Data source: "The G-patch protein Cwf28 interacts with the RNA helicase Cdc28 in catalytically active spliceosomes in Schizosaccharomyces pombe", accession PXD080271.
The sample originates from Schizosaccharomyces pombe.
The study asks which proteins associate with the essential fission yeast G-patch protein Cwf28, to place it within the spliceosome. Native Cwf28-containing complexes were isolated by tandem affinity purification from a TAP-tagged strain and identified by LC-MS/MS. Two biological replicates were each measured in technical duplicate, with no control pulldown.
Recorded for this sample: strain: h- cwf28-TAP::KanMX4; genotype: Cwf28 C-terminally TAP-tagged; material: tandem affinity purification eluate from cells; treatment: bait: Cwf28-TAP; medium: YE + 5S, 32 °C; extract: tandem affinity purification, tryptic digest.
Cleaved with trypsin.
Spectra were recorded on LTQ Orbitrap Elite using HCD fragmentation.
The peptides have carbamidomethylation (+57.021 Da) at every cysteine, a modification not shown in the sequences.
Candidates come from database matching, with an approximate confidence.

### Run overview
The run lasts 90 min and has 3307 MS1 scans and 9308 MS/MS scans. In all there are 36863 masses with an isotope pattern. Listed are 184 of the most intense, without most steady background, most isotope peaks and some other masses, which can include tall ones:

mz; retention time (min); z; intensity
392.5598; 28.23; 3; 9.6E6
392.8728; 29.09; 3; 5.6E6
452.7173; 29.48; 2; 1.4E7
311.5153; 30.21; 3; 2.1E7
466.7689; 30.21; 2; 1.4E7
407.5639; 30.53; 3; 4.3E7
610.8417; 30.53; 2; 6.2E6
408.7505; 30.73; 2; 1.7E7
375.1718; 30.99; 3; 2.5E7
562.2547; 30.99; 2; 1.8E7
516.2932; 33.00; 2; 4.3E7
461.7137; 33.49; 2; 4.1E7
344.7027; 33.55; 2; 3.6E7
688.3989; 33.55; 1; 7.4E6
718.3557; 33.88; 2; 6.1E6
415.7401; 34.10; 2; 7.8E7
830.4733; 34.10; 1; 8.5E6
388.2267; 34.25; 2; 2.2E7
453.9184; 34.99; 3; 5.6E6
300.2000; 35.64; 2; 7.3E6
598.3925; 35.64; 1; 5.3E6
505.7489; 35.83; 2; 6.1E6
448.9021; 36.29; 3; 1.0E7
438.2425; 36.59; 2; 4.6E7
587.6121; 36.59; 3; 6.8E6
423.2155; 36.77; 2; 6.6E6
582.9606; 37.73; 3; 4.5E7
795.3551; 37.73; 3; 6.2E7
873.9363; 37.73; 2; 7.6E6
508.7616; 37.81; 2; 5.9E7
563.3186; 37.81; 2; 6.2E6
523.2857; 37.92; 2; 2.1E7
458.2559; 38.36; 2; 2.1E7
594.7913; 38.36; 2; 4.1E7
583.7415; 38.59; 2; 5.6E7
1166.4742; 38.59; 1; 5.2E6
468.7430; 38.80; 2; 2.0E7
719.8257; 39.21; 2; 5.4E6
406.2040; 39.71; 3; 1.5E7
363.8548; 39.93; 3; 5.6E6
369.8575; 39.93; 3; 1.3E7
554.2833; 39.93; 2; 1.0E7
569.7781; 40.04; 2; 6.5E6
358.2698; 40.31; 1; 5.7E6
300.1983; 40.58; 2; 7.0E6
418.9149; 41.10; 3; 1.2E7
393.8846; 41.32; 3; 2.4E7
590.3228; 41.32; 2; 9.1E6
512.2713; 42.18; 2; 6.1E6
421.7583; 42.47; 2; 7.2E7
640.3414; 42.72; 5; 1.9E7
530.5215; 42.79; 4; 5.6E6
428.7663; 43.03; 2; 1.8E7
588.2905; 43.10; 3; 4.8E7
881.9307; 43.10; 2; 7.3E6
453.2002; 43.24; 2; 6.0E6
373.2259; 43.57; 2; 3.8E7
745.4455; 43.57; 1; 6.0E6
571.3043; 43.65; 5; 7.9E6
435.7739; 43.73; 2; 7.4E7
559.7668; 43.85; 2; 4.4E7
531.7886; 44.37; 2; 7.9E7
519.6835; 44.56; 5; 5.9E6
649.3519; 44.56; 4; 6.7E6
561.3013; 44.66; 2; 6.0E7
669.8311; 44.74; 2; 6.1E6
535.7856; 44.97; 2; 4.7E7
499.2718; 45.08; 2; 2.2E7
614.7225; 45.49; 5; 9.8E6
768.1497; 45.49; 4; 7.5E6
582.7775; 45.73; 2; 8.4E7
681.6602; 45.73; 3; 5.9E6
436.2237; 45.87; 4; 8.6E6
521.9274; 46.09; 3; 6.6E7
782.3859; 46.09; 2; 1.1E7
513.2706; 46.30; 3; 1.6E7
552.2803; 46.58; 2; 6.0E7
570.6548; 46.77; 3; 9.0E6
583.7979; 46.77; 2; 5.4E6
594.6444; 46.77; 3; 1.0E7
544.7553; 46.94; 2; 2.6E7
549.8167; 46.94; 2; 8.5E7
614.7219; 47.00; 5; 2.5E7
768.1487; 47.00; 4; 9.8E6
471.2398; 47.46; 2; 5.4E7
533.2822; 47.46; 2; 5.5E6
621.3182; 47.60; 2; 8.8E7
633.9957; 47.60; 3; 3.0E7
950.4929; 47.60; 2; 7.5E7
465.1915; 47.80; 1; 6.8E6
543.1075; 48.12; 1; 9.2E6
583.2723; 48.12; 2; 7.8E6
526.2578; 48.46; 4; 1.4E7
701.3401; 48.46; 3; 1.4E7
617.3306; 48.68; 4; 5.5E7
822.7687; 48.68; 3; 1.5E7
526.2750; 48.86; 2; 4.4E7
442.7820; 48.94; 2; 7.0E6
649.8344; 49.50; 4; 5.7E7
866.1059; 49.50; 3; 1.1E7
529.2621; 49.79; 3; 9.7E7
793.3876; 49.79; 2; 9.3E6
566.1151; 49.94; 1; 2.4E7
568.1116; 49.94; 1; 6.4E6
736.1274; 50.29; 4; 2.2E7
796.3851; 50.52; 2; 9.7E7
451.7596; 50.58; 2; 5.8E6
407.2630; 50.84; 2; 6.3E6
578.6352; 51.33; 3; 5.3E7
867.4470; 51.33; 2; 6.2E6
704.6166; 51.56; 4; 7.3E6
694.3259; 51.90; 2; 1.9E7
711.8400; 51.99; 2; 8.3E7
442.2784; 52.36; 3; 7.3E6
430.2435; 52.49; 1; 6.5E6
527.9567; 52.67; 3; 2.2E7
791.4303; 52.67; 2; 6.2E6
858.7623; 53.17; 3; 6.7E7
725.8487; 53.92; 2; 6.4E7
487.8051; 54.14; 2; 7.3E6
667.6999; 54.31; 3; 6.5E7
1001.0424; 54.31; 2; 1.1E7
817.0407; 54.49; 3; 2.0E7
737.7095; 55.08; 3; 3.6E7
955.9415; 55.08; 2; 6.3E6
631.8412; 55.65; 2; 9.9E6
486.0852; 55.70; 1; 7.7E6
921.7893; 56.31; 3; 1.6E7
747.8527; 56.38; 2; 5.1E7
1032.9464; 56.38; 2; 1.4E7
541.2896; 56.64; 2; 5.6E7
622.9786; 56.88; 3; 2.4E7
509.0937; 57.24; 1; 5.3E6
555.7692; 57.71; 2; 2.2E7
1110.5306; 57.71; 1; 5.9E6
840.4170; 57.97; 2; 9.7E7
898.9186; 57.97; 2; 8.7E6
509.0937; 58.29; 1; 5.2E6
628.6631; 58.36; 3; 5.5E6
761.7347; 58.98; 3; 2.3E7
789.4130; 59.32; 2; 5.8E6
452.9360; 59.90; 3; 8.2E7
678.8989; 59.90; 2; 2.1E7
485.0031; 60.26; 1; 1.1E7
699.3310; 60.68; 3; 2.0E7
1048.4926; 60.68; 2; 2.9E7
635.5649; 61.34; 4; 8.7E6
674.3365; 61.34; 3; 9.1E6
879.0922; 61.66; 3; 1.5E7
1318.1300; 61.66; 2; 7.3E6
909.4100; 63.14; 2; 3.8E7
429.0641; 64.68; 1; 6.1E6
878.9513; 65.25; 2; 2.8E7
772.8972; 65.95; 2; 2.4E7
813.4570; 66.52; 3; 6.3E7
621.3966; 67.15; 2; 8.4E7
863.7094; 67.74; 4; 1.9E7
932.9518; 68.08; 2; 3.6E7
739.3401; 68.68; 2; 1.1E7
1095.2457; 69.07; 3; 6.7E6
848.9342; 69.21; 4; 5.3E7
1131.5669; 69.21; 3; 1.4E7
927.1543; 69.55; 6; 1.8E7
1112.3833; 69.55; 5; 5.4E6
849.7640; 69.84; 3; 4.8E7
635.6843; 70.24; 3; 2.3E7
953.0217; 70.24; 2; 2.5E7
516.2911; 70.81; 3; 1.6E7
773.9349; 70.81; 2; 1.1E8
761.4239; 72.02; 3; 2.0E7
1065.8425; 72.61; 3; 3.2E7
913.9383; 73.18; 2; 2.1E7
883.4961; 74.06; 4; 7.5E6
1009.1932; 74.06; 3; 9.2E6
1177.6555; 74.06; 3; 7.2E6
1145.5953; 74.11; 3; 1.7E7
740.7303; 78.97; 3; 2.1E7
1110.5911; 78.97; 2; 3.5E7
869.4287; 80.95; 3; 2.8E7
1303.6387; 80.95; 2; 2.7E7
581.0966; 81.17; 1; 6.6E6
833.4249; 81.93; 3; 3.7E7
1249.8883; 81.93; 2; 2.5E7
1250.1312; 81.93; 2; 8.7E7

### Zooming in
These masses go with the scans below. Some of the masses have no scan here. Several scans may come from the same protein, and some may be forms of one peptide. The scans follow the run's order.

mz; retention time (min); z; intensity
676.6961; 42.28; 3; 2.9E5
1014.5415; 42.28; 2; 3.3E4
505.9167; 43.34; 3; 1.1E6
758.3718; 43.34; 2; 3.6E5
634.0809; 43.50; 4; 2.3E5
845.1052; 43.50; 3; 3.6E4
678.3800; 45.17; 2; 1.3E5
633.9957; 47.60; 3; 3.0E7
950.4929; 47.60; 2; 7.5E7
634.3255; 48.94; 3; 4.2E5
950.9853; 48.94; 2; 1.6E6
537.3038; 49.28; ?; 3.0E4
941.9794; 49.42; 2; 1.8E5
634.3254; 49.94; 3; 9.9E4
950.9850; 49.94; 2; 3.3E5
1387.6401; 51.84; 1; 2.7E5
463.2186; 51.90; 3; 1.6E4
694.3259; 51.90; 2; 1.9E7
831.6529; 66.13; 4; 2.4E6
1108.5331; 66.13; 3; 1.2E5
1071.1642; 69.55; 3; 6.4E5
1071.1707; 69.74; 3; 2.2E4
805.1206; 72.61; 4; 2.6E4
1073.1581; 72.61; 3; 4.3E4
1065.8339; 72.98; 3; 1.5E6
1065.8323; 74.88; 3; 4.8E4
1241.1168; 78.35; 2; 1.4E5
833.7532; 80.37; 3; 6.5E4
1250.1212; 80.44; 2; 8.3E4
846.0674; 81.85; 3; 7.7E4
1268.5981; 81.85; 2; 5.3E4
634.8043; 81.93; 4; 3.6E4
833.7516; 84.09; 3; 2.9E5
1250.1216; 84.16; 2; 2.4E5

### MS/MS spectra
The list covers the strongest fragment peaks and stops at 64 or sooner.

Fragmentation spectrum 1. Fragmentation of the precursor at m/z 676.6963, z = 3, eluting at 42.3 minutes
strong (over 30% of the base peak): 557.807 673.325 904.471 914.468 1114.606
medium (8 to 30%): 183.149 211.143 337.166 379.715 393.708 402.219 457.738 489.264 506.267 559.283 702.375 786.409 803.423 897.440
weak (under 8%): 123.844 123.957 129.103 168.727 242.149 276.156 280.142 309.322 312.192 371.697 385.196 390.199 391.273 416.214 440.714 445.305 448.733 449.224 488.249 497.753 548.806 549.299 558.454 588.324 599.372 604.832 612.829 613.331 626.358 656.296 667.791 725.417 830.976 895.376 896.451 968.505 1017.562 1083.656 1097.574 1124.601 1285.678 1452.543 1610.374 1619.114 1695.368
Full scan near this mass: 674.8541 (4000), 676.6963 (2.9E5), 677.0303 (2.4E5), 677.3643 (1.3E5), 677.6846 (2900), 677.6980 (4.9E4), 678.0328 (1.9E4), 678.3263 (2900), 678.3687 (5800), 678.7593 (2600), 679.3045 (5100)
Ion assignments:
129.103  y1-18
183.149  int(PI-28)
211.143  int(PI)
242.149  int(LQ)
276.156  y2
280.142  b6^2
312.192  int(PIT)
337.166  b7^2
385.196  b8-17^2
390.199  y3
393.708  b8^2
402.219  y7^2
416.214  int(TTNV)
448.733  b9-18^2
449.224  b9-17^2
457.738  b9^2
488.249  b5
489.264  y4
497.753  b10-17^2
506.267  b10^2
548.806  y10-18^2
549.299  y10-17^2
557.807  y10^2
559.283  b6
612.829  y11-18^2
613.331  b12^2
656.296  b7-17
673.325  b7
702.375  y6
786.409  b8
803.423  y7
896.451  b9-18
897.440  b9-17
904.471  y8
914.468  b9
1017.562  y9
1097.574  y10-17
1114.606  y10
1124.601  b11
Peptide: KSANSANLQPITTNVVNEK (prob. 99%)
Source protein: Pre-mRNA-splicing factor cwf28 (cwf28, O43031)

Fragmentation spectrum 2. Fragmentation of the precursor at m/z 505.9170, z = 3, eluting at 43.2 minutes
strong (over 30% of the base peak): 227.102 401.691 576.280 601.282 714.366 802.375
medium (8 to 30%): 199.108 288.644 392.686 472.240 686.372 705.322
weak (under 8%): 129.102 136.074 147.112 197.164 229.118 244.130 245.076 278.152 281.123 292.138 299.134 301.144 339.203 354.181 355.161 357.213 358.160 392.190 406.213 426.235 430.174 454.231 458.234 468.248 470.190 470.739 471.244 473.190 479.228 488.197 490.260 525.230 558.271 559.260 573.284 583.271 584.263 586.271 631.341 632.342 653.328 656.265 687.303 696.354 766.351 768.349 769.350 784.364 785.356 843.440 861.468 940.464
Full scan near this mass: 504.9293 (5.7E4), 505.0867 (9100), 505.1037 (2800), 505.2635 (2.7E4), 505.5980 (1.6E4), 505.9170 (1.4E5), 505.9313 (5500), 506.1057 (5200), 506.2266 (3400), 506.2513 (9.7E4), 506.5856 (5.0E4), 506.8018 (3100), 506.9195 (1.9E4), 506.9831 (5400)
Ion assignments:
129.102  y1-18
147.112  y1
227.102  b2-17
229.118  int(DI)
244.130  b2
245.076  int(DE)
278.152  y2
281.123  int(PSN-18)
288.644  y5^2
292.138  b5-18^2
299.134  int(PSN)
301.144  b5^2
339.203  b3-18
357.213  b3
358.160  int(IDE)
392.686  y7-18^2
401.691  y7^2
406.213  b7^2
430.174  int(PSNM)
454.231  b4-18
458.234  y8^2
470.739  b8^2
471.244  int(IDEL)
472.240  b4
473.190  int(DIDE)
479.228  y4
525.230  int(PEPSN)
558.271  y5-18
573.284  a5
576.280  y5
583.271  b5-18
601.282  b5
686.372  a6
696.354  b6-18
705.322  y6
714.366  b6
784.364  y7-18
785.356  y7-17
802.375  y7
940.464  b8
Peptide: KDIDELPEPSNMK (prob. 99%)
Source protein: Pre-mRNA-splicing factor cwf28 (cwf28, O43031)

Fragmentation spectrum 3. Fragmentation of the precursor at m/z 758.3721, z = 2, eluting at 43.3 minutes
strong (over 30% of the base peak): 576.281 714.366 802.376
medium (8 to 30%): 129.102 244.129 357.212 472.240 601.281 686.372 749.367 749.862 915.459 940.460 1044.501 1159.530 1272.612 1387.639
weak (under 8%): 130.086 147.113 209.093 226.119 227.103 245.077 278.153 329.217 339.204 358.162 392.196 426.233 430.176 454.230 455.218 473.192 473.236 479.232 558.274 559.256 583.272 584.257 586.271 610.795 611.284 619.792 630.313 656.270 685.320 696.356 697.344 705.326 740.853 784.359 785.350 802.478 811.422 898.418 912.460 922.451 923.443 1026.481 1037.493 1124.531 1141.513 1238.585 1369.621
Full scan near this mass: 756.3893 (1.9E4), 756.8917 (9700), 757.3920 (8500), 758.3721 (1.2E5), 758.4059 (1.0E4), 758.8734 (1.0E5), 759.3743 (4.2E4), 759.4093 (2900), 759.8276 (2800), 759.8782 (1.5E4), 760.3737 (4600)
The same neutral mass as scan 2, at another charge and at about the same time. Recurring here: scan 2's b6, b8, y1, y2, y4, y5, y6 and y7.
Ion assignments:
129.102  y1-18
130.086  y1-17
147.113  y1
226.119  b2-18
227.103  b2-17
244.129  b2
245.077  int(DE)
278.153  y2
329.217  a3
339.204  b3-18
357.212  b3
358.162  int(IDE)
392.196  y3
430.176  int(PSNM)
454.230  b4-18
455.218  b4-17
472.240  b4
479.232  y4
558.274  y5-18
559.256  y5-17
576.281  y5
583.272  b5-18
584.257  b5-17
601.281  b5
610.795  b11-18^2
611.284  b11-17^2
619.792  b11^2
656.270  int(PEPSNM)
685.320  b12^2
686.372  a6
696.356  b6-18
697.344  b6-17
705.326  y6
714.366  b6
749.367  parent-18^2
749.862  parent-17^2
784.359  y7-18
785.350  y7-17
802.376  y7
811.422  b7
915.459  y8
922.451  b8-18
923.443  b8-17
940.460  b8
1044.501  y9
1141.513  y10-18
1159.530  y10
1238.585  b11
1272.612  y11
1369.621  b12
1387.639  y12
Peptide: KDIDELPEPSNMK (prob. 99%)
Source protein: Pre-mRNA-splicing factor cwf28 (cwf28, O43031)

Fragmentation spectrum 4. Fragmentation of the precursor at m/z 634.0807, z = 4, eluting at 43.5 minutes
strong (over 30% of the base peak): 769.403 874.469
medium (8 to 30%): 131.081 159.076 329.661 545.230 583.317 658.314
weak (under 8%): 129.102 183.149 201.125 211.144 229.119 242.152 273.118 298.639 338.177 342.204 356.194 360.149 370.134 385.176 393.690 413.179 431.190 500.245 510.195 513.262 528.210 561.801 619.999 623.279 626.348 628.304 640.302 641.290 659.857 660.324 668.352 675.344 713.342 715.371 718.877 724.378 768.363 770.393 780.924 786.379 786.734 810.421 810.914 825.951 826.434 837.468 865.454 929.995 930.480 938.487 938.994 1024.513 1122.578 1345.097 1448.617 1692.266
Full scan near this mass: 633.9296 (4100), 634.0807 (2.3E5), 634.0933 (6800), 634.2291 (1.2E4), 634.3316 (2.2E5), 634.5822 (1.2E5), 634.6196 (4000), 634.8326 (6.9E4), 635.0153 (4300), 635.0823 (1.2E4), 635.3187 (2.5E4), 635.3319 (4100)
Ion assignments:
129.102  y1-18
131.081  a2
159.076  b2
183.149  int(PI-28)
211.144  int(PI)
242.152  int(LQ)
273.118  b3
356.194  int(NLQ)
360.149  b4
413.179  b5-18
431.190  b5
513.262  y13^3
528.210  b6-17
545.230  b6
561.801  y9^2
583.317  y15^3
626.348  int(PITTNV)
640.302  b7-18
641.290  b7-17
658.314  b7
668.352  y11^2
718.877  y12^2
768.363  b8-18
769.403  y13^2
786.379  b8
825.951  y14^2
865.454  y15-18^2
874.469  y15^2
929.995  y16-17^2
938.487  y16^2
938.994  y16^2+i
1122.578  y9
Peptide: SANSANLQPITTNVVNEKDAYRK (prob. 99%)
Source protein: Pre-mRNA-splicing factor cwf28 (cwf28, O43031)

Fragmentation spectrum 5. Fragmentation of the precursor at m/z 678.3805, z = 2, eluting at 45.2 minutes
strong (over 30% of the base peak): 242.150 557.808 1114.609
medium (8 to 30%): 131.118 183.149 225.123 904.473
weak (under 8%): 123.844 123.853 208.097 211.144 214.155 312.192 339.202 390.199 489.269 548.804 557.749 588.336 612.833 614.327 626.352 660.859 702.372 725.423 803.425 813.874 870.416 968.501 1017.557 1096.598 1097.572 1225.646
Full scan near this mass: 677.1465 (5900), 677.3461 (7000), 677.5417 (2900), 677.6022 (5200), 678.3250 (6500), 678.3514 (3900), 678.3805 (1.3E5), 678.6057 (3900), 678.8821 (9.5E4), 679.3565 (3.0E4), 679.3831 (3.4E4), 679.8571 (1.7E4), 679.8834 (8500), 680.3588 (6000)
Compared with scan 1, the neutral mass is about 672.32 Da lighter. Shared peaks include scan 1's y3, y4, y6, y7, y8, y9, y10 and y10^2. Shifted by that mass: scan 1's b9 to 242.150 (b2 here).
Ion assignments:
183.149  int(PI-28)
211.144  int(PI)
214.155  a2
225.123  b2-17
242.150  b2
312.192  int(PIT)
339.202  b3
390.199  y3
489.269  y4
548.804  y10-18^2
557.808  y10^2
588.336  y5
612.833  y11-18^2
626.352  int(PITTNV)
702.372  y6
803.425  y7
904.473  y8
1017.557  y9
1096.598  y10-18
1114.609  y10
1225.646  y11-17
Peptide: LQPITTNVVNEK (prob. 99%)
Source protein: Pre-mRNA-splicing factor cwf28 (cwf28, O43031)

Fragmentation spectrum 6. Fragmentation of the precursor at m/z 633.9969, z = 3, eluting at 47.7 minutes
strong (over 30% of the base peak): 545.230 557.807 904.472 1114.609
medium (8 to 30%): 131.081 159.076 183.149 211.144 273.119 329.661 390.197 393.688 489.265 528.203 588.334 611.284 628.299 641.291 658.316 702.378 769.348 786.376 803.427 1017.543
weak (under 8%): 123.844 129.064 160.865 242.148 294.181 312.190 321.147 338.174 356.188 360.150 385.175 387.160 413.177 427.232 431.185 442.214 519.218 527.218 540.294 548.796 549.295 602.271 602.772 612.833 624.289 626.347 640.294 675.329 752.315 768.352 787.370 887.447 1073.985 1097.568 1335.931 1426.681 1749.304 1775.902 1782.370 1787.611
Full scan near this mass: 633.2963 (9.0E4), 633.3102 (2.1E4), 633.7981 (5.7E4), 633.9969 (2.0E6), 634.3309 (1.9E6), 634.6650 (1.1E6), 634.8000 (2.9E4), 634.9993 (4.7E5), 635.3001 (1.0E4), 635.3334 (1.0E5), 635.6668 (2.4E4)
Relative to scan 1, the neutral mass is about 128.10 Da lighter. Recurring here: that scan's y3, y4, y6, y7, y8, y9, y10 and y10^2. Shifted by that mass: scan 1's b5 to 360.150 (b4 here), b6 to 431.185 (b5 here), b7 to 545.230 (b6 here), b8 to 658.316 (b7 here), b9 to 786.376 (b8 here).
Ion assignments:
131.081  a2
159.076  b2
183.149  int(PI-28)
211.144  int(PI)
242.148  int(LQ)
273.119  b3
294.181  int(PIT-18)
312.190  int(PIT)
360.150  b4
387.160  int(NSAN)
390.197  y3
413.177  b5-18
427.232  int(ANLQ)
431.185  b5
489.265  y4
527.218  b6-18
528.203  b6-17
545.230  b6
548.796  y10-18^2
549.295  y10-17^2
557.807  y10^2
588.334  y5
612.833  y11-18^2
626.347  int(PITTNV)
641.291  b7-17
658.316  b7
702.378  y6
768.352  b8-18
769.348  b8-17
786.376  b8
803.427  y7
887.447  y8-17
904.472  y8
1017.543  y9
1097.568  b11
1114.609  y10
Peptide: SANSANLQPITTNVVNEK (prob. 99%)
Source protein: Pre-mRNA-splicing factor cwf28 (cwf28, O43031)

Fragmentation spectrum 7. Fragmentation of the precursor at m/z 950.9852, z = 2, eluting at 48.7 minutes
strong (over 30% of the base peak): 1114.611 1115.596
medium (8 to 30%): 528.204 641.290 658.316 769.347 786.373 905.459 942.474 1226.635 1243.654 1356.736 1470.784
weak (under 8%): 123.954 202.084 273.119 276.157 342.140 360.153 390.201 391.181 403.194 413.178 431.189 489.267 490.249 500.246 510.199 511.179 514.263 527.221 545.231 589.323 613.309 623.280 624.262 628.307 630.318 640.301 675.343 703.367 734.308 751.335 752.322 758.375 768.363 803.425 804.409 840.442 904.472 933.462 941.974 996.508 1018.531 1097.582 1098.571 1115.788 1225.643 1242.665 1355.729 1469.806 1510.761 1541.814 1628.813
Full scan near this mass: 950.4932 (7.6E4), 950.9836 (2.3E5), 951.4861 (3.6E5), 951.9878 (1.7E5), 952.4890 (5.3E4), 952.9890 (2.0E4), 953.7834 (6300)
Against scan 6, this peptide measures about 0.99 Da heavier. The peaks in common include scan 6's b3, b4, b5, b6, b7 and b8. Shifted by that mass: that scan's y3 to 391.181, y4 to 490.249, y5 to 589.323, y6 to 703.367, y7 to 804.409.
Ion assignments:
202.084  int(NS)
273.119  b3
276.157  y2
342.140  b4-18
360.153  b4
391.181  y3
403.194  a5
413.178  b5-18
431.189  b5
490.249  y4
527.221  b6-18
528.204  b6-17
545.231  b6
589.323  y5
630.318  a7
640.301  b7-18
641.290  b7-17
658.316  b7
703.367  y6
758.375  a8
768.363  b8-18
769.347  b8-17
786.373  b8
804.409  y7
905.459  y8
941.974  parent-18^2
942.474  parent-17^2
996.508  b10
1018.531  y9
1097.582  y10-18
1098.571  y10-17
1115.596  y10
1225.643  y11-18
1226.635  y11-17
1243.654  y11
1356.736  y12
1470.784  y13
1541.814  y14
Peptide: SANSANLQPITTNVVN[+0.9840]EK (prob. 90%)
Source protein: Pre-mRNA-splicing factor cwf28 (cwf28, O43031)

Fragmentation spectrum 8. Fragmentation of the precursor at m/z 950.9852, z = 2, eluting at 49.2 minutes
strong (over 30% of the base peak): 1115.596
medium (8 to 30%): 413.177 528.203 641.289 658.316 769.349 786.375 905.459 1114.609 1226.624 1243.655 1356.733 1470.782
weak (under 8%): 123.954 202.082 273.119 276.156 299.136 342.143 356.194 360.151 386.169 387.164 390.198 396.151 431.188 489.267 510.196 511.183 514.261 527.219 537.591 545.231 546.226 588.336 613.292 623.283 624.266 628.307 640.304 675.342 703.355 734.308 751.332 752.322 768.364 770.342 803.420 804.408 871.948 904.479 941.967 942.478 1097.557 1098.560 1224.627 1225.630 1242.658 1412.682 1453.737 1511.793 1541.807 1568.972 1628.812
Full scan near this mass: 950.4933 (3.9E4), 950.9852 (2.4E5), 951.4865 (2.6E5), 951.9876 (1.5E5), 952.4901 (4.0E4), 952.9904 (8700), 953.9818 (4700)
The same precursor as scan 7. A modification may sit on another residue here, which would move the fragments between the two sites. Recurring here: scan 7's y6, y7, y8, y10, y11, y12, y13 and y14.
Ion assignments:
202.082  int(NS)
273.119  b3
276.156  y2
342.143  b4-18
356.194  int(NLQ)
360.151  b4
387.164  int(NSAN)
390.198  y3
413.177  b5-18
431.188  b5
489.267  y4
527.219  b6-18
528.203  b6-17
545.231  b6
588.336  y5
640.304  b7-18
641.289  b7-17
658.316  b7
703.355  y6
768.364  b8-18
769.349  b8-17
786.375  b8
804.408  y7
871.948  y16^2
905.459  y8
942.478  parent-17^2
1097.557  b11
1098.560  y10-17
1115.596  y10
1225.630  y11-18
1226.624  y11-17
1243.655  y11
1356.733  y12
1453.737  y13-17
1470.782  y13
1541.807  y14
Peptide: SANSANLQPITTN[+0.9840]VVNEK (prob. 98%)
Source protein: Pre-mRNA-splicing factor cwf28 (cwf28, O43031)

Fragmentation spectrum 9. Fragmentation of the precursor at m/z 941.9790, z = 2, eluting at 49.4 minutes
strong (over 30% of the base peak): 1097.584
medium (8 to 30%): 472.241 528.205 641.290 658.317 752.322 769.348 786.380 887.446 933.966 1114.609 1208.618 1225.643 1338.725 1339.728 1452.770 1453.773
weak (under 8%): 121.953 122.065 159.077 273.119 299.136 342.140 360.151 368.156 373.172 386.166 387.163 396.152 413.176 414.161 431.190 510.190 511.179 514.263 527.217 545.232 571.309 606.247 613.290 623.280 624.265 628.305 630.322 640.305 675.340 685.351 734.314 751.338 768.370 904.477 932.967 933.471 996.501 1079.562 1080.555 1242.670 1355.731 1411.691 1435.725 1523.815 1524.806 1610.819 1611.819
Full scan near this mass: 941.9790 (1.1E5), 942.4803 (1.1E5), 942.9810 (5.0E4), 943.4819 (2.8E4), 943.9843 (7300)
Against scan 6, this peptide measures about 17.03 Da lighter. Recurring here: that scan's b2, b3, b4, b5, b6, b7 and b8. Shifted by that mass: that scan's y3 to 373.172, y4 to 472.241, y5 to 571.309, y6 to 685.351, y8 to 887.446.
Ion assignments:
159.077  b2
273.119  b3
342.140  b4-18
360.151  b4
373.172  y3
387.163  int(NSAN)
413.176  b5-18
414.161  b5-17
431.190  b5
472.241  y4
527.217  b6-18
528.205  b6-17
545.232  b6
571.309  y5
630.322  a7
640.305  b7-18
641.290  b7-17
658.317  b7
685.351  y6
768.370  b8-18
769.348  b8-17
786.380  b8
887.446  y8
932.967  parent-18^2
933.471  parent-17^2
933.966  parent-17^2+i
1080.555  y10-17
1097.584  y10
1208.618  y11-17
1225.643  y11
1338.725  y12
1339.728  y12+i
1452.770  y13
1453.773  y13+i
1523.815  y14
1524.806  y14+i
Peptide: SANSANLQPITTNVVN[-17.0265]EK (prob. 75%)
Source protein: Pre-mRNA-splicing factor cwf28 (cwf28, O43031), if the peptide is right

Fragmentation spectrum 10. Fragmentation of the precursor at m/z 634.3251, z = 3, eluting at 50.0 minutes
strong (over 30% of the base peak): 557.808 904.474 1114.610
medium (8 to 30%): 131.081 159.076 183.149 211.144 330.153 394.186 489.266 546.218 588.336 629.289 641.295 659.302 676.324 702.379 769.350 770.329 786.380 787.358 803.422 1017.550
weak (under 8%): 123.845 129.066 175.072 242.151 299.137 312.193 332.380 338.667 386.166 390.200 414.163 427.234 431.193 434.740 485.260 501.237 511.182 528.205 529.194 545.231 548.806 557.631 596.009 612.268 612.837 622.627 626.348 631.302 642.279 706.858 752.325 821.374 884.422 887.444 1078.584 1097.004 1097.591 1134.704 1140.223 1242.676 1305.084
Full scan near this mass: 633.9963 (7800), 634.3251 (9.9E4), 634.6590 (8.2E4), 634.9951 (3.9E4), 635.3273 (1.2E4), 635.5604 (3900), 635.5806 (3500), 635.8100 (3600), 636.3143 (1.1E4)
Same neutral mass as scan 8, in a different charge state. A modification may sit on another residue here, which would move the fragments between the two sites. The peaks in common include that scan's y3, y4 and y5.
Ion assignments:
131.081  a2
159.076  b2
183.149  int(PI-28)
211.144  int(PI)
242.151  int(LQ)
312.193  int(PIT)
390.200  y3
414.163  b5-18
427.234  int(ANLQ)
489.266  y4
528.205  b6-18
529.194  b6-17
546.218  b6
548.806  y10-18^2
557.808  y10^2
588.336  y5
612.837  y11-18^2
626.348  int(PITTNV)
631.302  a7
641.295  b7-18
642.279  b7-17
659.302  b7
702.379  y6
769.350  b8-18
770.329  b8-17
787.358  b8
803.422  y7
887.444  y8-17
904.474  y8
1017.550  y9
1097.591  y10-17
1114.610  y10
1242.676  y11
Peptide: SAN[+0.9840]SANLQPITTNVVNEK (prob. 90%) / SANSAN[+0.9840]LQPITTNVVNEK (prob. 5%)
The peaks do not settle the modification site.
Source protein: Pre-mRNA-splicing factor cwf28 (cwf28, O43031)

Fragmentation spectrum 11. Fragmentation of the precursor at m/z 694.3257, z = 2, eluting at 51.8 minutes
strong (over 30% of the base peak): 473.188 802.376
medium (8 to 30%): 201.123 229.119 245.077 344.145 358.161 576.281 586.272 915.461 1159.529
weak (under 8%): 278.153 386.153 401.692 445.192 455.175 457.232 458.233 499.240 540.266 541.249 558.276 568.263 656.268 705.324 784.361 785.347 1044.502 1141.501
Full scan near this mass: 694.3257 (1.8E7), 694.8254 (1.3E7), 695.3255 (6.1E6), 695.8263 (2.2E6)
Relative to scan 2, this peptide measures about 128.09 Da lighter. Recurring here: scan 2's y2, y5, y6, y7, y7^2 and y8^2. Moved by the same mass: scan 2's b3 to 229.119 (b2 here), b4 to 344.145 (b3 here), b5 to 473.188 (b4 here), b6 to 586.272 (b5 here).
Ion assignments:
201.123  a2
229.119  b2
245.077  int(DE)
278.153  y2
344.145  b3
358.161  int(IDE)
401.692  y7^2
445.192  a4
455.175  b4-18
458.233  y8^2
473.188  b4
558.276  y5-18
568.263  b5-18
576.281  y5
586.272  b5
656.268  int(PEPSNM)
705.324  y6
784.361  y7-18
785.347  y7-17
802.376  y7
915.461  y8
1044.502  y9
1159.529  y10
Peptide: DIDELPEPSNMK (prob. 99%)
Source protein: Pre-mRNA-splicing factor cwf28 (cwf28, O43031)

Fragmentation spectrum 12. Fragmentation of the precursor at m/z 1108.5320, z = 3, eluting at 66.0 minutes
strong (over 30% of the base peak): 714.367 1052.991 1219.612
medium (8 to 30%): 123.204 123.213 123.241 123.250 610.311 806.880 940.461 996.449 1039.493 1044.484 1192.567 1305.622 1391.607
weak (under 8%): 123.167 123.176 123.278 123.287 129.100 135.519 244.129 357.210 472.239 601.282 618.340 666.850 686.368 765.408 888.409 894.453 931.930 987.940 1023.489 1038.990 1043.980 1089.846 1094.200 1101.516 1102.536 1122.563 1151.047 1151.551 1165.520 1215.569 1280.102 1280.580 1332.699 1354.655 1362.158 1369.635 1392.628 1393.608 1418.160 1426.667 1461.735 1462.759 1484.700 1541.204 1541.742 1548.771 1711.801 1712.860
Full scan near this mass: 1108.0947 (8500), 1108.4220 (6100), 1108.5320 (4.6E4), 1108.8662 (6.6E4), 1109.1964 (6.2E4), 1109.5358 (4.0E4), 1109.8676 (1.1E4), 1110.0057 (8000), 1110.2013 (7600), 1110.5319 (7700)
Compared with scan 3, this peptide measures about 1807.84 Da heavier. Shared peaks include that scan's b2, b3, b4, b5, b6, b8 and b12.
Ion assignments:
244.129  b2
357.210  b3
472.239  b4
601.282  b5
610.311  y11^2
618.340  y6
666.850  y12^2
686.368  a6
714.367  b6
765.408  y7
806.880  b14^2
888.409  b15^2
894.453  y8
931.930  b16^2
940.461  b8
987.940  b17-17^2
996.449  b17^2
1023.489  y9
1043.980  b18-18^2
1044.484  b18-17^2
1052.991  b18^2
1101.516  b19^2
1102.536  parent-18^3
1122.563  y10
1151.047  b20^2
1151.551  b20^2+i
1192.567  y21^2
1215.569  b21^2
1219.612  y11
1280.102  b22^2
1305.622  y23^2
1332.699  y12
1362.158  y24^2
1369.635  b12
1418.160  y25-17^2
1426.667  y25^2
1461.735  y13
1548.771  y14
Peptide: KDIDELPEPSNMKDYSEIPVEEFGAAMLR (prob. 99%)
Source protein: Pre-mRNA-splicing factor cwf28 (cwf28, O43031)

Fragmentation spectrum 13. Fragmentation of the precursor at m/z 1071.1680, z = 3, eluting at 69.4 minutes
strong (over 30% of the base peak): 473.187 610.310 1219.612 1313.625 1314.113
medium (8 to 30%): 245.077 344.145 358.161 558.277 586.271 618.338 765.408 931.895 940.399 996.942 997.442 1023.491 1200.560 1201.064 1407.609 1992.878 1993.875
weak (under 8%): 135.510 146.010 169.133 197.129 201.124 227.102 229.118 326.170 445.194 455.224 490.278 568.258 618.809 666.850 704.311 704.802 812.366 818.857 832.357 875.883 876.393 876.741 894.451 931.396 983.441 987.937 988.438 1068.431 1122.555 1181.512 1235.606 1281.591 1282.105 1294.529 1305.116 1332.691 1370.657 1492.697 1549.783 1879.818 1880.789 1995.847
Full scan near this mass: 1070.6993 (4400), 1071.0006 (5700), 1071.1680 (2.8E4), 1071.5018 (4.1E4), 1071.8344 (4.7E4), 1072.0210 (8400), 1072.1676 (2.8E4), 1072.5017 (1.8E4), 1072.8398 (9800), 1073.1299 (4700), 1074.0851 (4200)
Against scan 12, the neutral mass is about 112.09 Da lighter. The peaks in common include that scan's y7, y8, y9, y10, y11, y11^2, y12 and y12^2. Moved by the same mass, divided by the ion's charge: scan 12's b15^2 to 832.357 (b14^2 here), b16^2 to 875.883 (b15^2 here), b17^2 to 940.399 (b16^2 here), b18^2 to 996.942 (b17^2 here).
Ion assignments:
169.133  int(PV-28)
197.129  int(PV)
201.124  a2
227.102  int(PE)
229.118  b2
245.077  int(DE)
326.170  int(PVE)
344.145  b3
358.161  int(IDE)
445.194  a4
473.187  b4
490.278  y4
558.277  a5
568.258  b5-18
586.271  b5
610.310  y11^2
618.338  y6
666.850  y12^2
765.408  y7
812.366  b7
832.357  b14^2
875.883  b15^2
894.451  y8
931.396  b16-18^2
931.895  b16-17^2
940.399  b16^2
987.937  b17-18^2
988.438  b17-17^2
996.942  b17^2
997.442  b17^2+i
1023.491  y9
1122.555  y10
1200.560  y21^2
1201.064  y21^2+i
1219.612  y11
1313.625  y23^2
1332.691  y12
1992.878  b17
1993.875  b17+i
Peptide: DIDELPEPSNM[+15.9949]KDYSEIPVEEFGAAMLR (prob. 98%)
Source protein: Pre-mRNA-splicing factor cwf28 (cwf28, O43031)

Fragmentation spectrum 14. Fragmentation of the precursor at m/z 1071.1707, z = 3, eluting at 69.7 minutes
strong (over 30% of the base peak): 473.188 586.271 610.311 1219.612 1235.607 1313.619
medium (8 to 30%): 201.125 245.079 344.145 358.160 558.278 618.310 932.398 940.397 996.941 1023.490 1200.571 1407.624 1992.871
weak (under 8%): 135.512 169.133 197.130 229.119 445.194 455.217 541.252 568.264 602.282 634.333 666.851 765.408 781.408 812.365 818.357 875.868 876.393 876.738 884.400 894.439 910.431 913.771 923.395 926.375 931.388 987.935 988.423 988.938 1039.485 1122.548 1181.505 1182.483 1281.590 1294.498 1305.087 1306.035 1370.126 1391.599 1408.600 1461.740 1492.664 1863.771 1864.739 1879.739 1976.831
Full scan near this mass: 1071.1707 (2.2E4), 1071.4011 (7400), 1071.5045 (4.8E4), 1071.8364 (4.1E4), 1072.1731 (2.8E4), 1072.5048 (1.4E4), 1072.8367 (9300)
The same precursor as scan 13 and at about the same time. The peaks in common include that scan's y8, y9, y10, y11, y11^2, y12^2, y21^2 and y23^2.
Ion assignments:
169.133  int(PV-28)
197.130  int(PV)
201.125  a2
229.119  b2
245.079  int(DE)
344.145  b3
358.160  int(IDE)
445.194  a4
455.217  int(DELP)
473.188  b4
558.278  a5
568.264  b5-18
586.271  b5
602.282  int(PVEEF)
610.311  y11^2
666.851  y12^2
765.408  y7
812.365  b7
875.868  b15^2
894.439  y8
931.388  b16-18^2
940.397  b16^2
987.935  b17-18^2
988.423  b17-17^2
996.941  b17^2
1023.490  y9
1122.548  y10
1200.571  y21^2
1219.612  y11
1305.087  y23-17^2
1313.619  y23^2
1461.740  y13
1992.871  b17
Peptide: DIDELPEPSNM[+15.9949]KDYSEIPVEEFGAAMLR (prob. 90%)
Source protein: Pre-mRNA-splicing factor cwf28 (cwf28, O43031)

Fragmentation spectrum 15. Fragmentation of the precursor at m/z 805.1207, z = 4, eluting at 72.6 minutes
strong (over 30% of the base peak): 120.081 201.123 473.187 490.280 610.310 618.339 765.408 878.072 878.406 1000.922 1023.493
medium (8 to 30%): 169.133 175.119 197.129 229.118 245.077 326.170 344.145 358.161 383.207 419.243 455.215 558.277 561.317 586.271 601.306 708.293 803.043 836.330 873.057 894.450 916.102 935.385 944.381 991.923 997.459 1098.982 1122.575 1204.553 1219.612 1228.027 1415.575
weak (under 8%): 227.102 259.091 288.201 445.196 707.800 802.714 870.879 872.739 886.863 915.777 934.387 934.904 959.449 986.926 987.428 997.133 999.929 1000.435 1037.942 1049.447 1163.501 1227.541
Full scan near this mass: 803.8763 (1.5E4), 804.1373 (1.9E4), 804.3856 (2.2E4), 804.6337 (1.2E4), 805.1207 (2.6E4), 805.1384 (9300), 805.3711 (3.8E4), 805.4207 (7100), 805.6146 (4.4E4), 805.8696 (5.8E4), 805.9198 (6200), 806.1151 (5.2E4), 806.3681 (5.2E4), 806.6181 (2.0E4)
Compared with scan 14, this peptide measures about 5.96 Da heavier. Shared peaks include scan 14's b3, b4, b5, y7, y8, y9, y11 and y11^2. Moved by the same mass, divided by the ion's charge: that scan's b17^2 to 999.929.
Ion assignments:
120.081  Imm-F
169.133  int(PV-28)
175.119  y1
197.129  int(PV)
201.123  a2
227.102  int(PE)
229.118  b2
245.077  int(DE)
259.091  int(EE)
288.201  y2
326.170  int(PVE)
344.145  b3
358.161  int(IDE)
383.207  y7^2
419.243  y3
445.196  a4
455.215  int(DELP)
473.187  b4
490.280  y4
558.277  a5
561.317  y5
586.271  b5
610.310  y11^2
618.339  y6
765.408  y7
802.714  y21^3
803.043  y21^3+i
878.072  y23^3
878.406  y23^3+i
894.450  y8
934.387  b16-18^2
999.929  b17^2
1000.435  b17^2+i
1023.493  y9
1219.612  y11
Peptide: DIDELPEPSNMKDYSEIPVEEFGAAMLR plus a sodium ion in place of a proton (+21.982 Da), site not determined (prob. 90%)
Source protein: Pre-mRNA-splicing factor cwf28 (cwf28, O43031)

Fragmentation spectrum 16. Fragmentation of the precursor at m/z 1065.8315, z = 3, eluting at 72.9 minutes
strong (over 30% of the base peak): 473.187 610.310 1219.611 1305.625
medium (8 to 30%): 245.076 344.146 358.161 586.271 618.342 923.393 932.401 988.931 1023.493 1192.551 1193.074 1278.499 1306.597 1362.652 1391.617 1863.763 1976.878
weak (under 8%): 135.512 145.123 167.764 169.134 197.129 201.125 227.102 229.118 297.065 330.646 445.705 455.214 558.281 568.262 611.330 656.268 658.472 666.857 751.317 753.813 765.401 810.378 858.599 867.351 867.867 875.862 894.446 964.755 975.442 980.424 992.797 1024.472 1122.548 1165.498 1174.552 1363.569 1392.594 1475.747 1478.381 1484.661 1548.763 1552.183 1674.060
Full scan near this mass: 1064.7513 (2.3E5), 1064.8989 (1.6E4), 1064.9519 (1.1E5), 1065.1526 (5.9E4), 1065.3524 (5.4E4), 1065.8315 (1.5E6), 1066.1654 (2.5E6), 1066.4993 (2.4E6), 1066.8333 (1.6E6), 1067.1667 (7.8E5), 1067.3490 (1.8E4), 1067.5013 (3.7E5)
Compared with scan 13, the neutral mass is about 16.01 Da lighter. The peaks in common include scan 13's y6, y7, y8, y9, y10, y11, y11^2 and y12^2. Moved by the same mass, divided by the ion's charge: that scan's b15^2 to 867.867, b16^2 to 932.401, b17 to 1976.878, b17^2 to 988.931, y21^2 to 1192.551.
Ion assignments:
169.134  int(PV-28)
197.129  int(PV)
201.125  a2
227.102  int(PE)
229.118  b2
245.076  int(DE)
344.146  b3
358.161  int(IDE)
455.214  int(DELP)
473.187  b4
568.262  b5-18
586.271  b5
610.310  y11^2
618.342  y6
656.268  int(PEPSNM)
666.857  y12^2
765.401  y7
867.867  b15^2
894.446  y8
923.393  b16-18^2
932.401  b16^2
980.424  b17-17^2
988.931  b17^2
1023.493  y9
1122.548  y10
1192.551  y21^2
1219.611  y11
1305.625  y23^2
1484.661  b13
1548.763  y14
1863.763  b16
1976.878  b17
Peptide: DIDELPEPSNMKDYSEIPVEEFGAAMLR (prob. 99%)
Source protein: Pre-mRNA-splicing factor cwf28 (cwf28, O43031)

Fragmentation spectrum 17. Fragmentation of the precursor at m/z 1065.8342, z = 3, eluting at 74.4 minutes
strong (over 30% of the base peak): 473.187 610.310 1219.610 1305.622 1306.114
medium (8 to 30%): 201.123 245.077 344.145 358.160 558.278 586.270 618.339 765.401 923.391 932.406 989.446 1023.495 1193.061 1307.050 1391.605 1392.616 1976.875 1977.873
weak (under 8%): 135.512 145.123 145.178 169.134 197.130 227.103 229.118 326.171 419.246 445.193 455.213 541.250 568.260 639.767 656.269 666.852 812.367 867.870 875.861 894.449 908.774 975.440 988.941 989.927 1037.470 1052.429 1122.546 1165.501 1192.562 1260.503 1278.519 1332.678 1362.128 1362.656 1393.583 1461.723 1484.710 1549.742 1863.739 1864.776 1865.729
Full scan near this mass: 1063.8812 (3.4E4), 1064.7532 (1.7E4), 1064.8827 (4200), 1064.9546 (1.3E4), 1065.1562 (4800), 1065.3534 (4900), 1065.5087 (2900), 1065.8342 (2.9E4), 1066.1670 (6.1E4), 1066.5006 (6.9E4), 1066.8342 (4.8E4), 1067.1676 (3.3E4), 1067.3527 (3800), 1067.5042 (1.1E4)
Same precursor as scan 16, but 2 min later. The peaks in common include that scan's y8, y9, y10, y11, y11^2, y12^2, y21^2 and y23^2.
Ion assignments:
169.134  int(PV-28)
197.130  int(PV)
201.123  a2
227.103  int(PE)
229.118  b2
245.077  int(DE)
326.171  int(PVE)
344.145  b3
358.160  int(IDE)
419.246  y3
445.193  a4
455.213  int(DELP)
473.187  b4
558.278  a5
568.260  b5-18
586.270  b5
610.310  y11^2
618.339  y6
656.269  int(PEPSNM)
666.852  y12^2
765.401  y7
812.367  b7
867.870  b15^2
894.449  y8
923.391  b16-18^2
932.406  b16^2
988.941  b17^2
989.446  b17^2+i
1023.495  y9
1037.470  b18^2
1122.546  y10
1192.562  y21^2
1193.061  y21^2+i
1219.610  y11
1305.622  y23^2
1306.114  y23^2+i
1461.723  y13
1976.875  b17
1977.873  b17+i
Peptide: DIDELPEPSNMKDYSEIPVEEFGAAMLR (prob. 99%)
Source protein: Pre-mRNA-splicing factor cwf28 (cwf28, O43031)

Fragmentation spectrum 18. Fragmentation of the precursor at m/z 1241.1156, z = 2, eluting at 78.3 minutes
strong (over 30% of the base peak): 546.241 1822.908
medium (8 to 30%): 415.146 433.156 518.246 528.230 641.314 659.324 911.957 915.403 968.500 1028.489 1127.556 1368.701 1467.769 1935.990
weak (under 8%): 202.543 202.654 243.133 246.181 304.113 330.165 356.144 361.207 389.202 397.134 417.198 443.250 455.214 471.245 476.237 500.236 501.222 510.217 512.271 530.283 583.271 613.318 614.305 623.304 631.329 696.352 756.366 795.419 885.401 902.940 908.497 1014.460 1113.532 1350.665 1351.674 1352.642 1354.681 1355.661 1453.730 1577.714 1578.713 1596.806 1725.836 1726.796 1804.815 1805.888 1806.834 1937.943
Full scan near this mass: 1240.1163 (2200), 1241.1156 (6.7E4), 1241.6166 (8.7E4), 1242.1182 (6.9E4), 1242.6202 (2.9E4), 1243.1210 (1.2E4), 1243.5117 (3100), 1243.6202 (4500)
Ion assignments:
246.181  y2
304.113  int(STD)
330.165  int(TDI)
356.144  int(PEE)
361.207  y3
415.146  b4-18
417.198  int(STDI)
433.156  b4
443.250  int(TDIL)
455.214  int(PEEV)
476.237  y4
518.246  a5
528.230  b5-18
546.241  b5
583.271  int(PEEVQ)
631.329  a6
641.314  b6-18
659.324  b6
696.352  int(PEEVQL)
911.957  y16^2
915.403  y8
968.500  y17^2
1014.460  b9
1028.489  y9
1113.532  b10
1127.556  y10
1351.674  y12-17
1354.681  b12
1368.701  y12
1453.730  b13
1467.769  y13
1596.806  y14
1805.888  y16-17
1822.908  y16
1935.990  y17
Peptide: ESTDILPEEVQLVLN[-17.0265]DLNDDVK (prob. 35%) / ESTDILPEEVQLVLNDLN[-17.0265]DDVK (prob. 35%)
The peaks do not settle the modification site.
Source protein: Pre-mRNA-splicing factor cwf28 (cwf28, O43031), if the peptide is right

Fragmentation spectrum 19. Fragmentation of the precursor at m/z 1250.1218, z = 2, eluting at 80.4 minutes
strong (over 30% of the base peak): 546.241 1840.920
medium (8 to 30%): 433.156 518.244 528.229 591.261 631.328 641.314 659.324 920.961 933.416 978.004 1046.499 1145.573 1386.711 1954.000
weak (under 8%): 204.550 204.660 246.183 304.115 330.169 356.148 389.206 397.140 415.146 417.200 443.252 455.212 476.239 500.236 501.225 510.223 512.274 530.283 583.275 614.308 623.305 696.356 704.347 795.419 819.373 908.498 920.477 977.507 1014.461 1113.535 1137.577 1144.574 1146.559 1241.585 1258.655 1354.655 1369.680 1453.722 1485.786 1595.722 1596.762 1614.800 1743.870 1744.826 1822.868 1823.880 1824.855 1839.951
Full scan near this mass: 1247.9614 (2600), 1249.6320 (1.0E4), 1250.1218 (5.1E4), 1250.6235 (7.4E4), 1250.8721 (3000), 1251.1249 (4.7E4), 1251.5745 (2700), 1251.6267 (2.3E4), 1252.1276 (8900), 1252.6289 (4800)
Ion assignments:
246.183  y2
304.115  int(STD)
330.169  int(TDI)
356.148  int(PEE)
415.146  b4-18
417.200  int(STDI)
433.156  b4
443.252  int(TDIL)
455.212  int(PEEV)
476.239  y4
518.244  a5
528.229  b5-18
546.241  b5
583.275  int(PEEVQ)
591.261  y5
631.328  a6
641.314  b6-18
659.324  b6
696.356  int(PEEVQL)
704.347  y6
819.373  y7
920.961  y16^2
933.416  y8
977.507  y17^2
978.004  y17^2+i
1014.461  b9
1046.499  y9
1113.535  b10
1145.573  y10
1241.585  b11
1258.655  y11
1369.680  y12-17
1386.711  y12
1485.786  y13
1743.870  y15
1823.880  y16-17
1840.920  y16
1954.000  y17
Peptide: ESTDILPEEVQLVLNDLN[+0.9840]DDVK (prob. 98%)
Source protein: Pre-mRNA-splicing factor cwf28 (cwf28, O43031)

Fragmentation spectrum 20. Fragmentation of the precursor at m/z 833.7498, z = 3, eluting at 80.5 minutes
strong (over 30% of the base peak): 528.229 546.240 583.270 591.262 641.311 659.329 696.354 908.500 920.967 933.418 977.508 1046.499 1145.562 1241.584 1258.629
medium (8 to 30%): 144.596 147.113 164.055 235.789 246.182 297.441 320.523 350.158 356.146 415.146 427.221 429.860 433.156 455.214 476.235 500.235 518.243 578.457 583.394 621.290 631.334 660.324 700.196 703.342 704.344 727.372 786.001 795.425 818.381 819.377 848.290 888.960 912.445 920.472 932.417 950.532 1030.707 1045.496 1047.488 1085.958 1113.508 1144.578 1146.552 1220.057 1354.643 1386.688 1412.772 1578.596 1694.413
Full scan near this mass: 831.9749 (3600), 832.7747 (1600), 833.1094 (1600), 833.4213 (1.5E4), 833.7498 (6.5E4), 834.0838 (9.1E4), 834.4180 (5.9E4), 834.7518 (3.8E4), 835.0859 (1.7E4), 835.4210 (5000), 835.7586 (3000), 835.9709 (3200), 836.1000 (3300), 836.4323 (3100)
Same neutral mass as scan 19, at another charge and at about the same time. The peaks in common include that scan's y7, y8, y9, y10, y11, y12, y16^2 and y17^2.
Ion assignments:
147.113  y1
246.182  y2
356.146  int(PEE)
415.146  b4-18
433.156  b4
455.214  int(PEEV)
476.235  y4
518.243  a5
528.229  b5-18
546.240  b5
583.270  int(PEEVQ)
591.262  y5
631.334  a6
641.311  b6-18
659.329  b6
696.354  int(PEEVQL)
704.344  y6
819.377  y7
912.445  y16-17^2
920.967  y16^2
933.418  y8
977.508  y17^2
1046.499  y9
1145.562  y10
1241.584  b11
1258.629  y11
1386.688  y12
Peptide: ESTDILPEEVQLVLNDLN[+0.9840]DDVK (prob. 99%)
Source protein: Pre-mRNA-splicing factor cwf28 (cwf28, O43031)

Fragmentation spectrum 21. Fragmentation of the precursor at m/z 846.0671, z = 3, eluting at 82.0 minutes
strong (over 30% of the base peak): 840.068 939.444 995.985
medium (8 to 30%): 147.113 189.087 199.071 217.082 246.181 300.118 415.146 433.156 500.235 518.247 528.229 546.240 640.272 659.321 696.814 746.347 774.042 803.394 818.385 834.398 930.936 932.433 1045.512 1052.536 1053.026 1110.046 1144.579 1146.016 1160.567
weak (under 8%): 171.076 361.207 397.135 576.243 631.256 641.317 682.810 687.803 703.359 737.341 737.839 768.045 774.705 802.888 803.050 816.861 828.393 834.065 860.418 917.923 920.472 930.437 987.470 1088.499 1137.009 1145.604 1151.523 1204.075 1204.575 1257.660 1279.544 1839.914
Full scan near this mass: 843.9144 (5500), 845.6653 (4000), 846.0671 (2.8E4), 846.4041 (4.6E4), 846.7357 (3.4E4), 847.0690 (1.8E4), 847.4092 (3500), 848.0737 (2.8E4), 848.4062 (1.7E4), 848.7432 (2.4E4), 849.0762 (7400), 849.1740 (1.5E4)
Relative to scan 19, the neutral mass is about 36.95 Da heavier. Shared peaks include scan 19's b4, b5, b6 and y2. Shifted by that mass, divided by the ion's charge: scan 19's y16^2 to 939.444, y17^2 to 995.985.
Ion assignments:
147.113  y1
189.087  a2
199.071  b2-18
217.082  b2
246.181  y2
300.118  b3-18
361.207  y3
415.146  b4-18
433.156  b4
518.247  a5
528.229  b5-18
546.240  b5
641.317  b6-18
659.321  b6
703.359  y6
774.042  y20^3
818.385  y7
840.068  parent-18^3
930.437  y16-18^2
930.936  y16-17^2
932.433  y8
939.444  y16^2
987.470  y17-17^2
995.985  y17^2
1045.512  y9
1052.536  y18^2
1110.046  y19^2
1144.579  y10
1160.567  y20^2
1204.075  y21^2
1204.575  y21^2+i
1257.660  y11
1279.544  b11
Peptide: ESTDILPEEVQLVLNDLNDDVK and a calcium ion in place of two protons (+37.947 Da), position not fixed by the fragments (prob. 90%)
Source protein: Pre-mRNA-splicing factor cwf28 (cwf28, O43031)

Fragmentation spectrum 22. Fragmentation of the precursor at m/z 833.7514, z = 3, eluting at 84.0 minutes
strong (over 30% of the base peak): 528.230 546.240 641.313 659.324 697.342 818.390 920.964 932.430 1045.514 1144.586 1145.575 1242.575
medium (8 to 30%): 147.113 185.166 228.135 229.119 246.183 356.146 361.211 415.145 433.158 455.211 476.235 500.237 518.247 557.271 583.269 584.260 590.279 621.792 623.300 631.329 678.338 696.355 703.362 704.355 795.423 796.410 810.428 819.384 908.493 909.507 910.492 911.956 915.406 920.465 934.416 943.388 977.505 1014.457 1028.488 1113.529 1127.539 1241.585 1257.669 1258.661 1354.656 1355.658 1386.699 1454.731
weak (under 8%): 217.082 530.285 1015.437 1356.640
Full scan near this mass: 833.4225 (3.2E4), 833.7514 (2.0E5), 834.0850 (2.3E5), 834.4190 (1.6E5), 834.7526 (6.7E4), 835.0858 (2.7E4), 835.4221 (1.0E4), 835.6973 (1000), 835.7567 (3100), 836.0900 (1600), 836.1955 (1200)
Same neutral mass as scan 19, in a different charge state, but 4 min later. A modification may sit on another residue here, which would move the fragments between the two sites. Recurring here: that scan's b5, b6, b9, b10, y2, y4, y16^2 and y17^2.
Ion assignments:
147.113  y1
217.082  b2
228.135  int(LN)
229.119  int(DI)
246.183  y2
356.146  int(PEE)
361.211  y3
415.145  b4-18
433.158  b4
455.211  int(PEEV)
476.235  y4
518.247  a5
528.230  b5-18
546.240  b5
584.260  int(PEEVQ[+0.9840])
590.279  y5
631.329  a6
641.313  b6-18
659.324  b6
697.342  int(PEEVQ[+0.9840]L)
703.362  y6
818.390  y7
911.956  y16-18^2
915.406  y8-17
920.964  y16^2
932.430  y8
977.505  y17^2
1014.457  b9
1028.488  y9-17
1045.514  y9
1113.529  b10
1144.586  y10
1242.575  b11
1257.669  y11
1258.661  y11+i
1355.658  b12
1454.731  b13
Peptide: ESTDILPEEVQ[+0.9840]LVLNDLNDDVK (prob. 98%)
Source protein: Pre-mRNA-splicing factor cwf28 (cwf28, O43031)

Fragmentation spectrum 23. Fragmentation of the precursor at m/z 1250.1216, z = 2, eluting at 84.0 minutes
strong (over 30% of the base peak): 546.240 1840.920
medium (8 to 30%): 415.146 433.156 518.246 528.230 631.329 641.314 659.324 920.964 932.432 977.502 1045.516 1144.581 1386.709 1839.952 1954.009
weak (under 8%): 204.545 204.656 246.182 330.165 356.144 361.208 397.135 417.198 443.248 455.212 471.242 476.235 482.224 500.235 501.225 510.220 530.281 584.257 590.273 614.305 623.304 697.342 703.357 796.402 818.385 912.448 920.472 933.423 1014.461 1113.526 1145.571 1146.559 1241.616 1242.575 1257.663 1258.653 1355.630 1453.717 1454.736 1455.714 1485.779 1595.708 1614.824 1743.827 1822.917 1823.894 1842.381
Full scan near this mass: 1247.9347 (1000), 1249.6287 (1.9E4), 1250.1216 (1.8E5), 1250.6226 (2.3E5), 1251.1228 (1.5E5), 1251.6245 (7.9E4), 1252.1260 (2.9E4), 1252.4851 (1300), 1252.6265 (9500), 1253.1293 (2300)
The same precursor as scan 19, but 4 min later. A modification may sit on another residue here, which would move the fragments between the two sites. Recurring here: scan 19's y2, y4, y12, y13, y16, y16^2, y17 and y17^2.
Ion assignments:
246.182  y2
330.165  int(TDI)
356.144  int(PEE)
361.208  y3
415.146  b4-18
417.198  int(STDI)
433.156  b4
443.248  int(TDIL)
455.212  int(PEEV)
471.242  int(EVQ[+0.9840]L)
476.235  y4
518.246  a5
528.230  b5-18
546.240  b5
584.257  int(PEEVQ[+0.9840])
590.273  y5
631.329  a6
641.314  b6-18
659.324  b6
697.342  int(PEEVQ[+0.9840]L)
703.357  y6
818.385  y7
912.448  y16-17^2
920.964  y16^2
932.432  y8
977.502  y17^2
1014.461  b9
1045.516  y9
1113.526  b10
1144.581  y10
1241.616  parent-17^2
1242.575  b11
1257.663  y11
1386.709  y12
1454.736  b13
1485.779  y13
1614.824  y14
1822.917  y16-18
1823.894  y16-17
1840.920  y16
1954.009  y17
Peptide: ESTDILPEEVQ[+0.9840]LVLNDLNDDVK (prob. 98%)
Source protein: Pre-mRNA-splicing factor cwf28 (cwf28, O43031)

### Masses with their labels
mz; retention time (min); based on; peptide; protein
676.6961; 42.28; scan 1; KSANSANLQPITTNVVNEK; cwf28
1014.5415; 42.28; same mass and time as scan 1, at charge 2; KSANSANLQPITTNVVNEK; cwf28
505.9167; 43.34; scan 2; KDIDELPEPSNMK; cwf28
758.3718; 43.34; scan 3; KDIDELPEPSNMK; cwf28
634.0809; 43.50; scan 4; SANSANLQPITTNVVNEKDAYRK; cwf28
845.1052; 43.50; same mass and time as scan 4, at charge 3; SANSANLQPITTNVVNEKDAYRK; cwf28
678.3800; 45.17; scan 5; LQPITTNVVNEK; cwf28
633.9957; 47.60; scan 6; SANSANLQPITTNVVNEK; cwf28
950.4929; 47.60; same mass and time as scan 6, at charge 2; SANSANLQPITTNVVNEK; cwf28
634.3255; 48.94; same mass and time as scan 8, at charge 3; SANSANLQPITTN[+0.9840]VVNEK; cwf28
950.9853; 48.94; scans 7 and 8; SANSANLQPITTN[+0.9840]VVNEK; cwf28
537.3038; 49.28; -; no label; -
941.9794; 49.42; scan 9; SANSANLQPITTNVVN[-17.0265]EK (uncertain); cwf28, if the peptide is right
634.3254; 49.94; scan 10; SAN[+0.9840]SANLQPITTNVVNEK (site uncertain); cwf28
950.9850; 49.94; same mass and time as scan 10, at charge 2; SAN[+0.9840]SANLQPITTNVVNEK (site uncertain); cwf28
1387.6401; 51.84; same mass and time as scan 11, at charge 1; DIDELPEPSNMK; cwf28
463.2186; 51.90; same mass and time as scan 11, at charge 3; DIDELPEPSNMK; cwf28
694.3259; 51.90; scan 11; DIDELPEPSNMK; cwf28
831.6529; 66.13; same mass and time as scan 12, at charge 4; KDIDELPEPSNMKDYSEIPVEEFGAAMLR; cwf28
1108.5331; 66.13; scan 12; KDIDELPEPSNMKDYSEIPVEEFGAAMLR; cwf28
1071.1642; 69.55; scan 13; DIDELPEPSNM[+15.9949]KDYSEIPVEEFGAAMLR; cwf28
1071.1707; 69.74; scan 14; DIDELPEPSNM[+15.9949]KDYSEIPVEEFGAAMLR; cwf28
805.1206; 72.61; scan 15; DIDELPEPSNMKDYSEIPVEEFGAAMLR plus a sodium ion in place of a proton (+21.982 Da), site not determined; cwf28
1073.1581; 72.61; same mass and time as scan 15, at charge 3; DIDELPEPSNMKDYSEIPVEEFGAAMLR with a sodium ion in place of a proton (+21.982 Da) (unlocalised); cwf28
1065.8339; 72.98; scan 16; DIDELPEPSNMKDYSEIPVEEFGAAMLR; cwf28
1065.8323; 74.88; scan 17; DIDELPEPSNMKDYSEIPVEEFGAAMLR; cwf28
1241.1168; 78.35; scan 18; ESTDILPEEVQLVLN[-17.0265]DLNDDVK (only a guess); cwf28, if the peptide is right
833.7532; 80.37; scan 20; ESTDILPEEVQLVLNDLN[+0.9840]DDVK; cwf28
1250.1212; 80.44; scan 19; ESTDILPEEVQLVLNDLN[+0.9840]DDVK; cwf28
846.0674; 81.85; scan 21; ESTDILPEEVQLVLNDLNDDVK and a calcium ion in place of two protons (+37.947 Da), position not fixed by the fragments; cwf28
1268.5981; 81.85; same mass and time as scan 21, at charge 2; ESTDILPEEVQLVLNDLNDDVK and a calcium ion in place of two protons (+37.947 Da), position not fixed by the fragments; cwf28
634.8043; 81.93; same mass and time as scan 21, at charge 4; ESTDILPEEVQLVLNDLNDDVK with a calcium ion in place of two protons (+37.947 Da); the site is not settled; cwf28
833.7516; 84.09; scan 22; ESTDILPEEVQ[+0.9840]LVLNDLNDDVK; cwf28
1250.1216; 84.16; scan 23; ESTDILPEEVQ[+0.9840]LVLNDLNDDVK; cwf28

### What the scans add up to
- Scans 1, 2, 3, 4, 5, 6, 7, 8, 10, 11, 12, 13, 14, 15, 16, 17, 19, 20, 21, 22 and 23: 9 peptides of Pre-mRNA-splicing factor cwf28 (cwf28, O43031). These scans cover residues 130-202 of its 381 residues. Scans 9 and 18 may belong here too.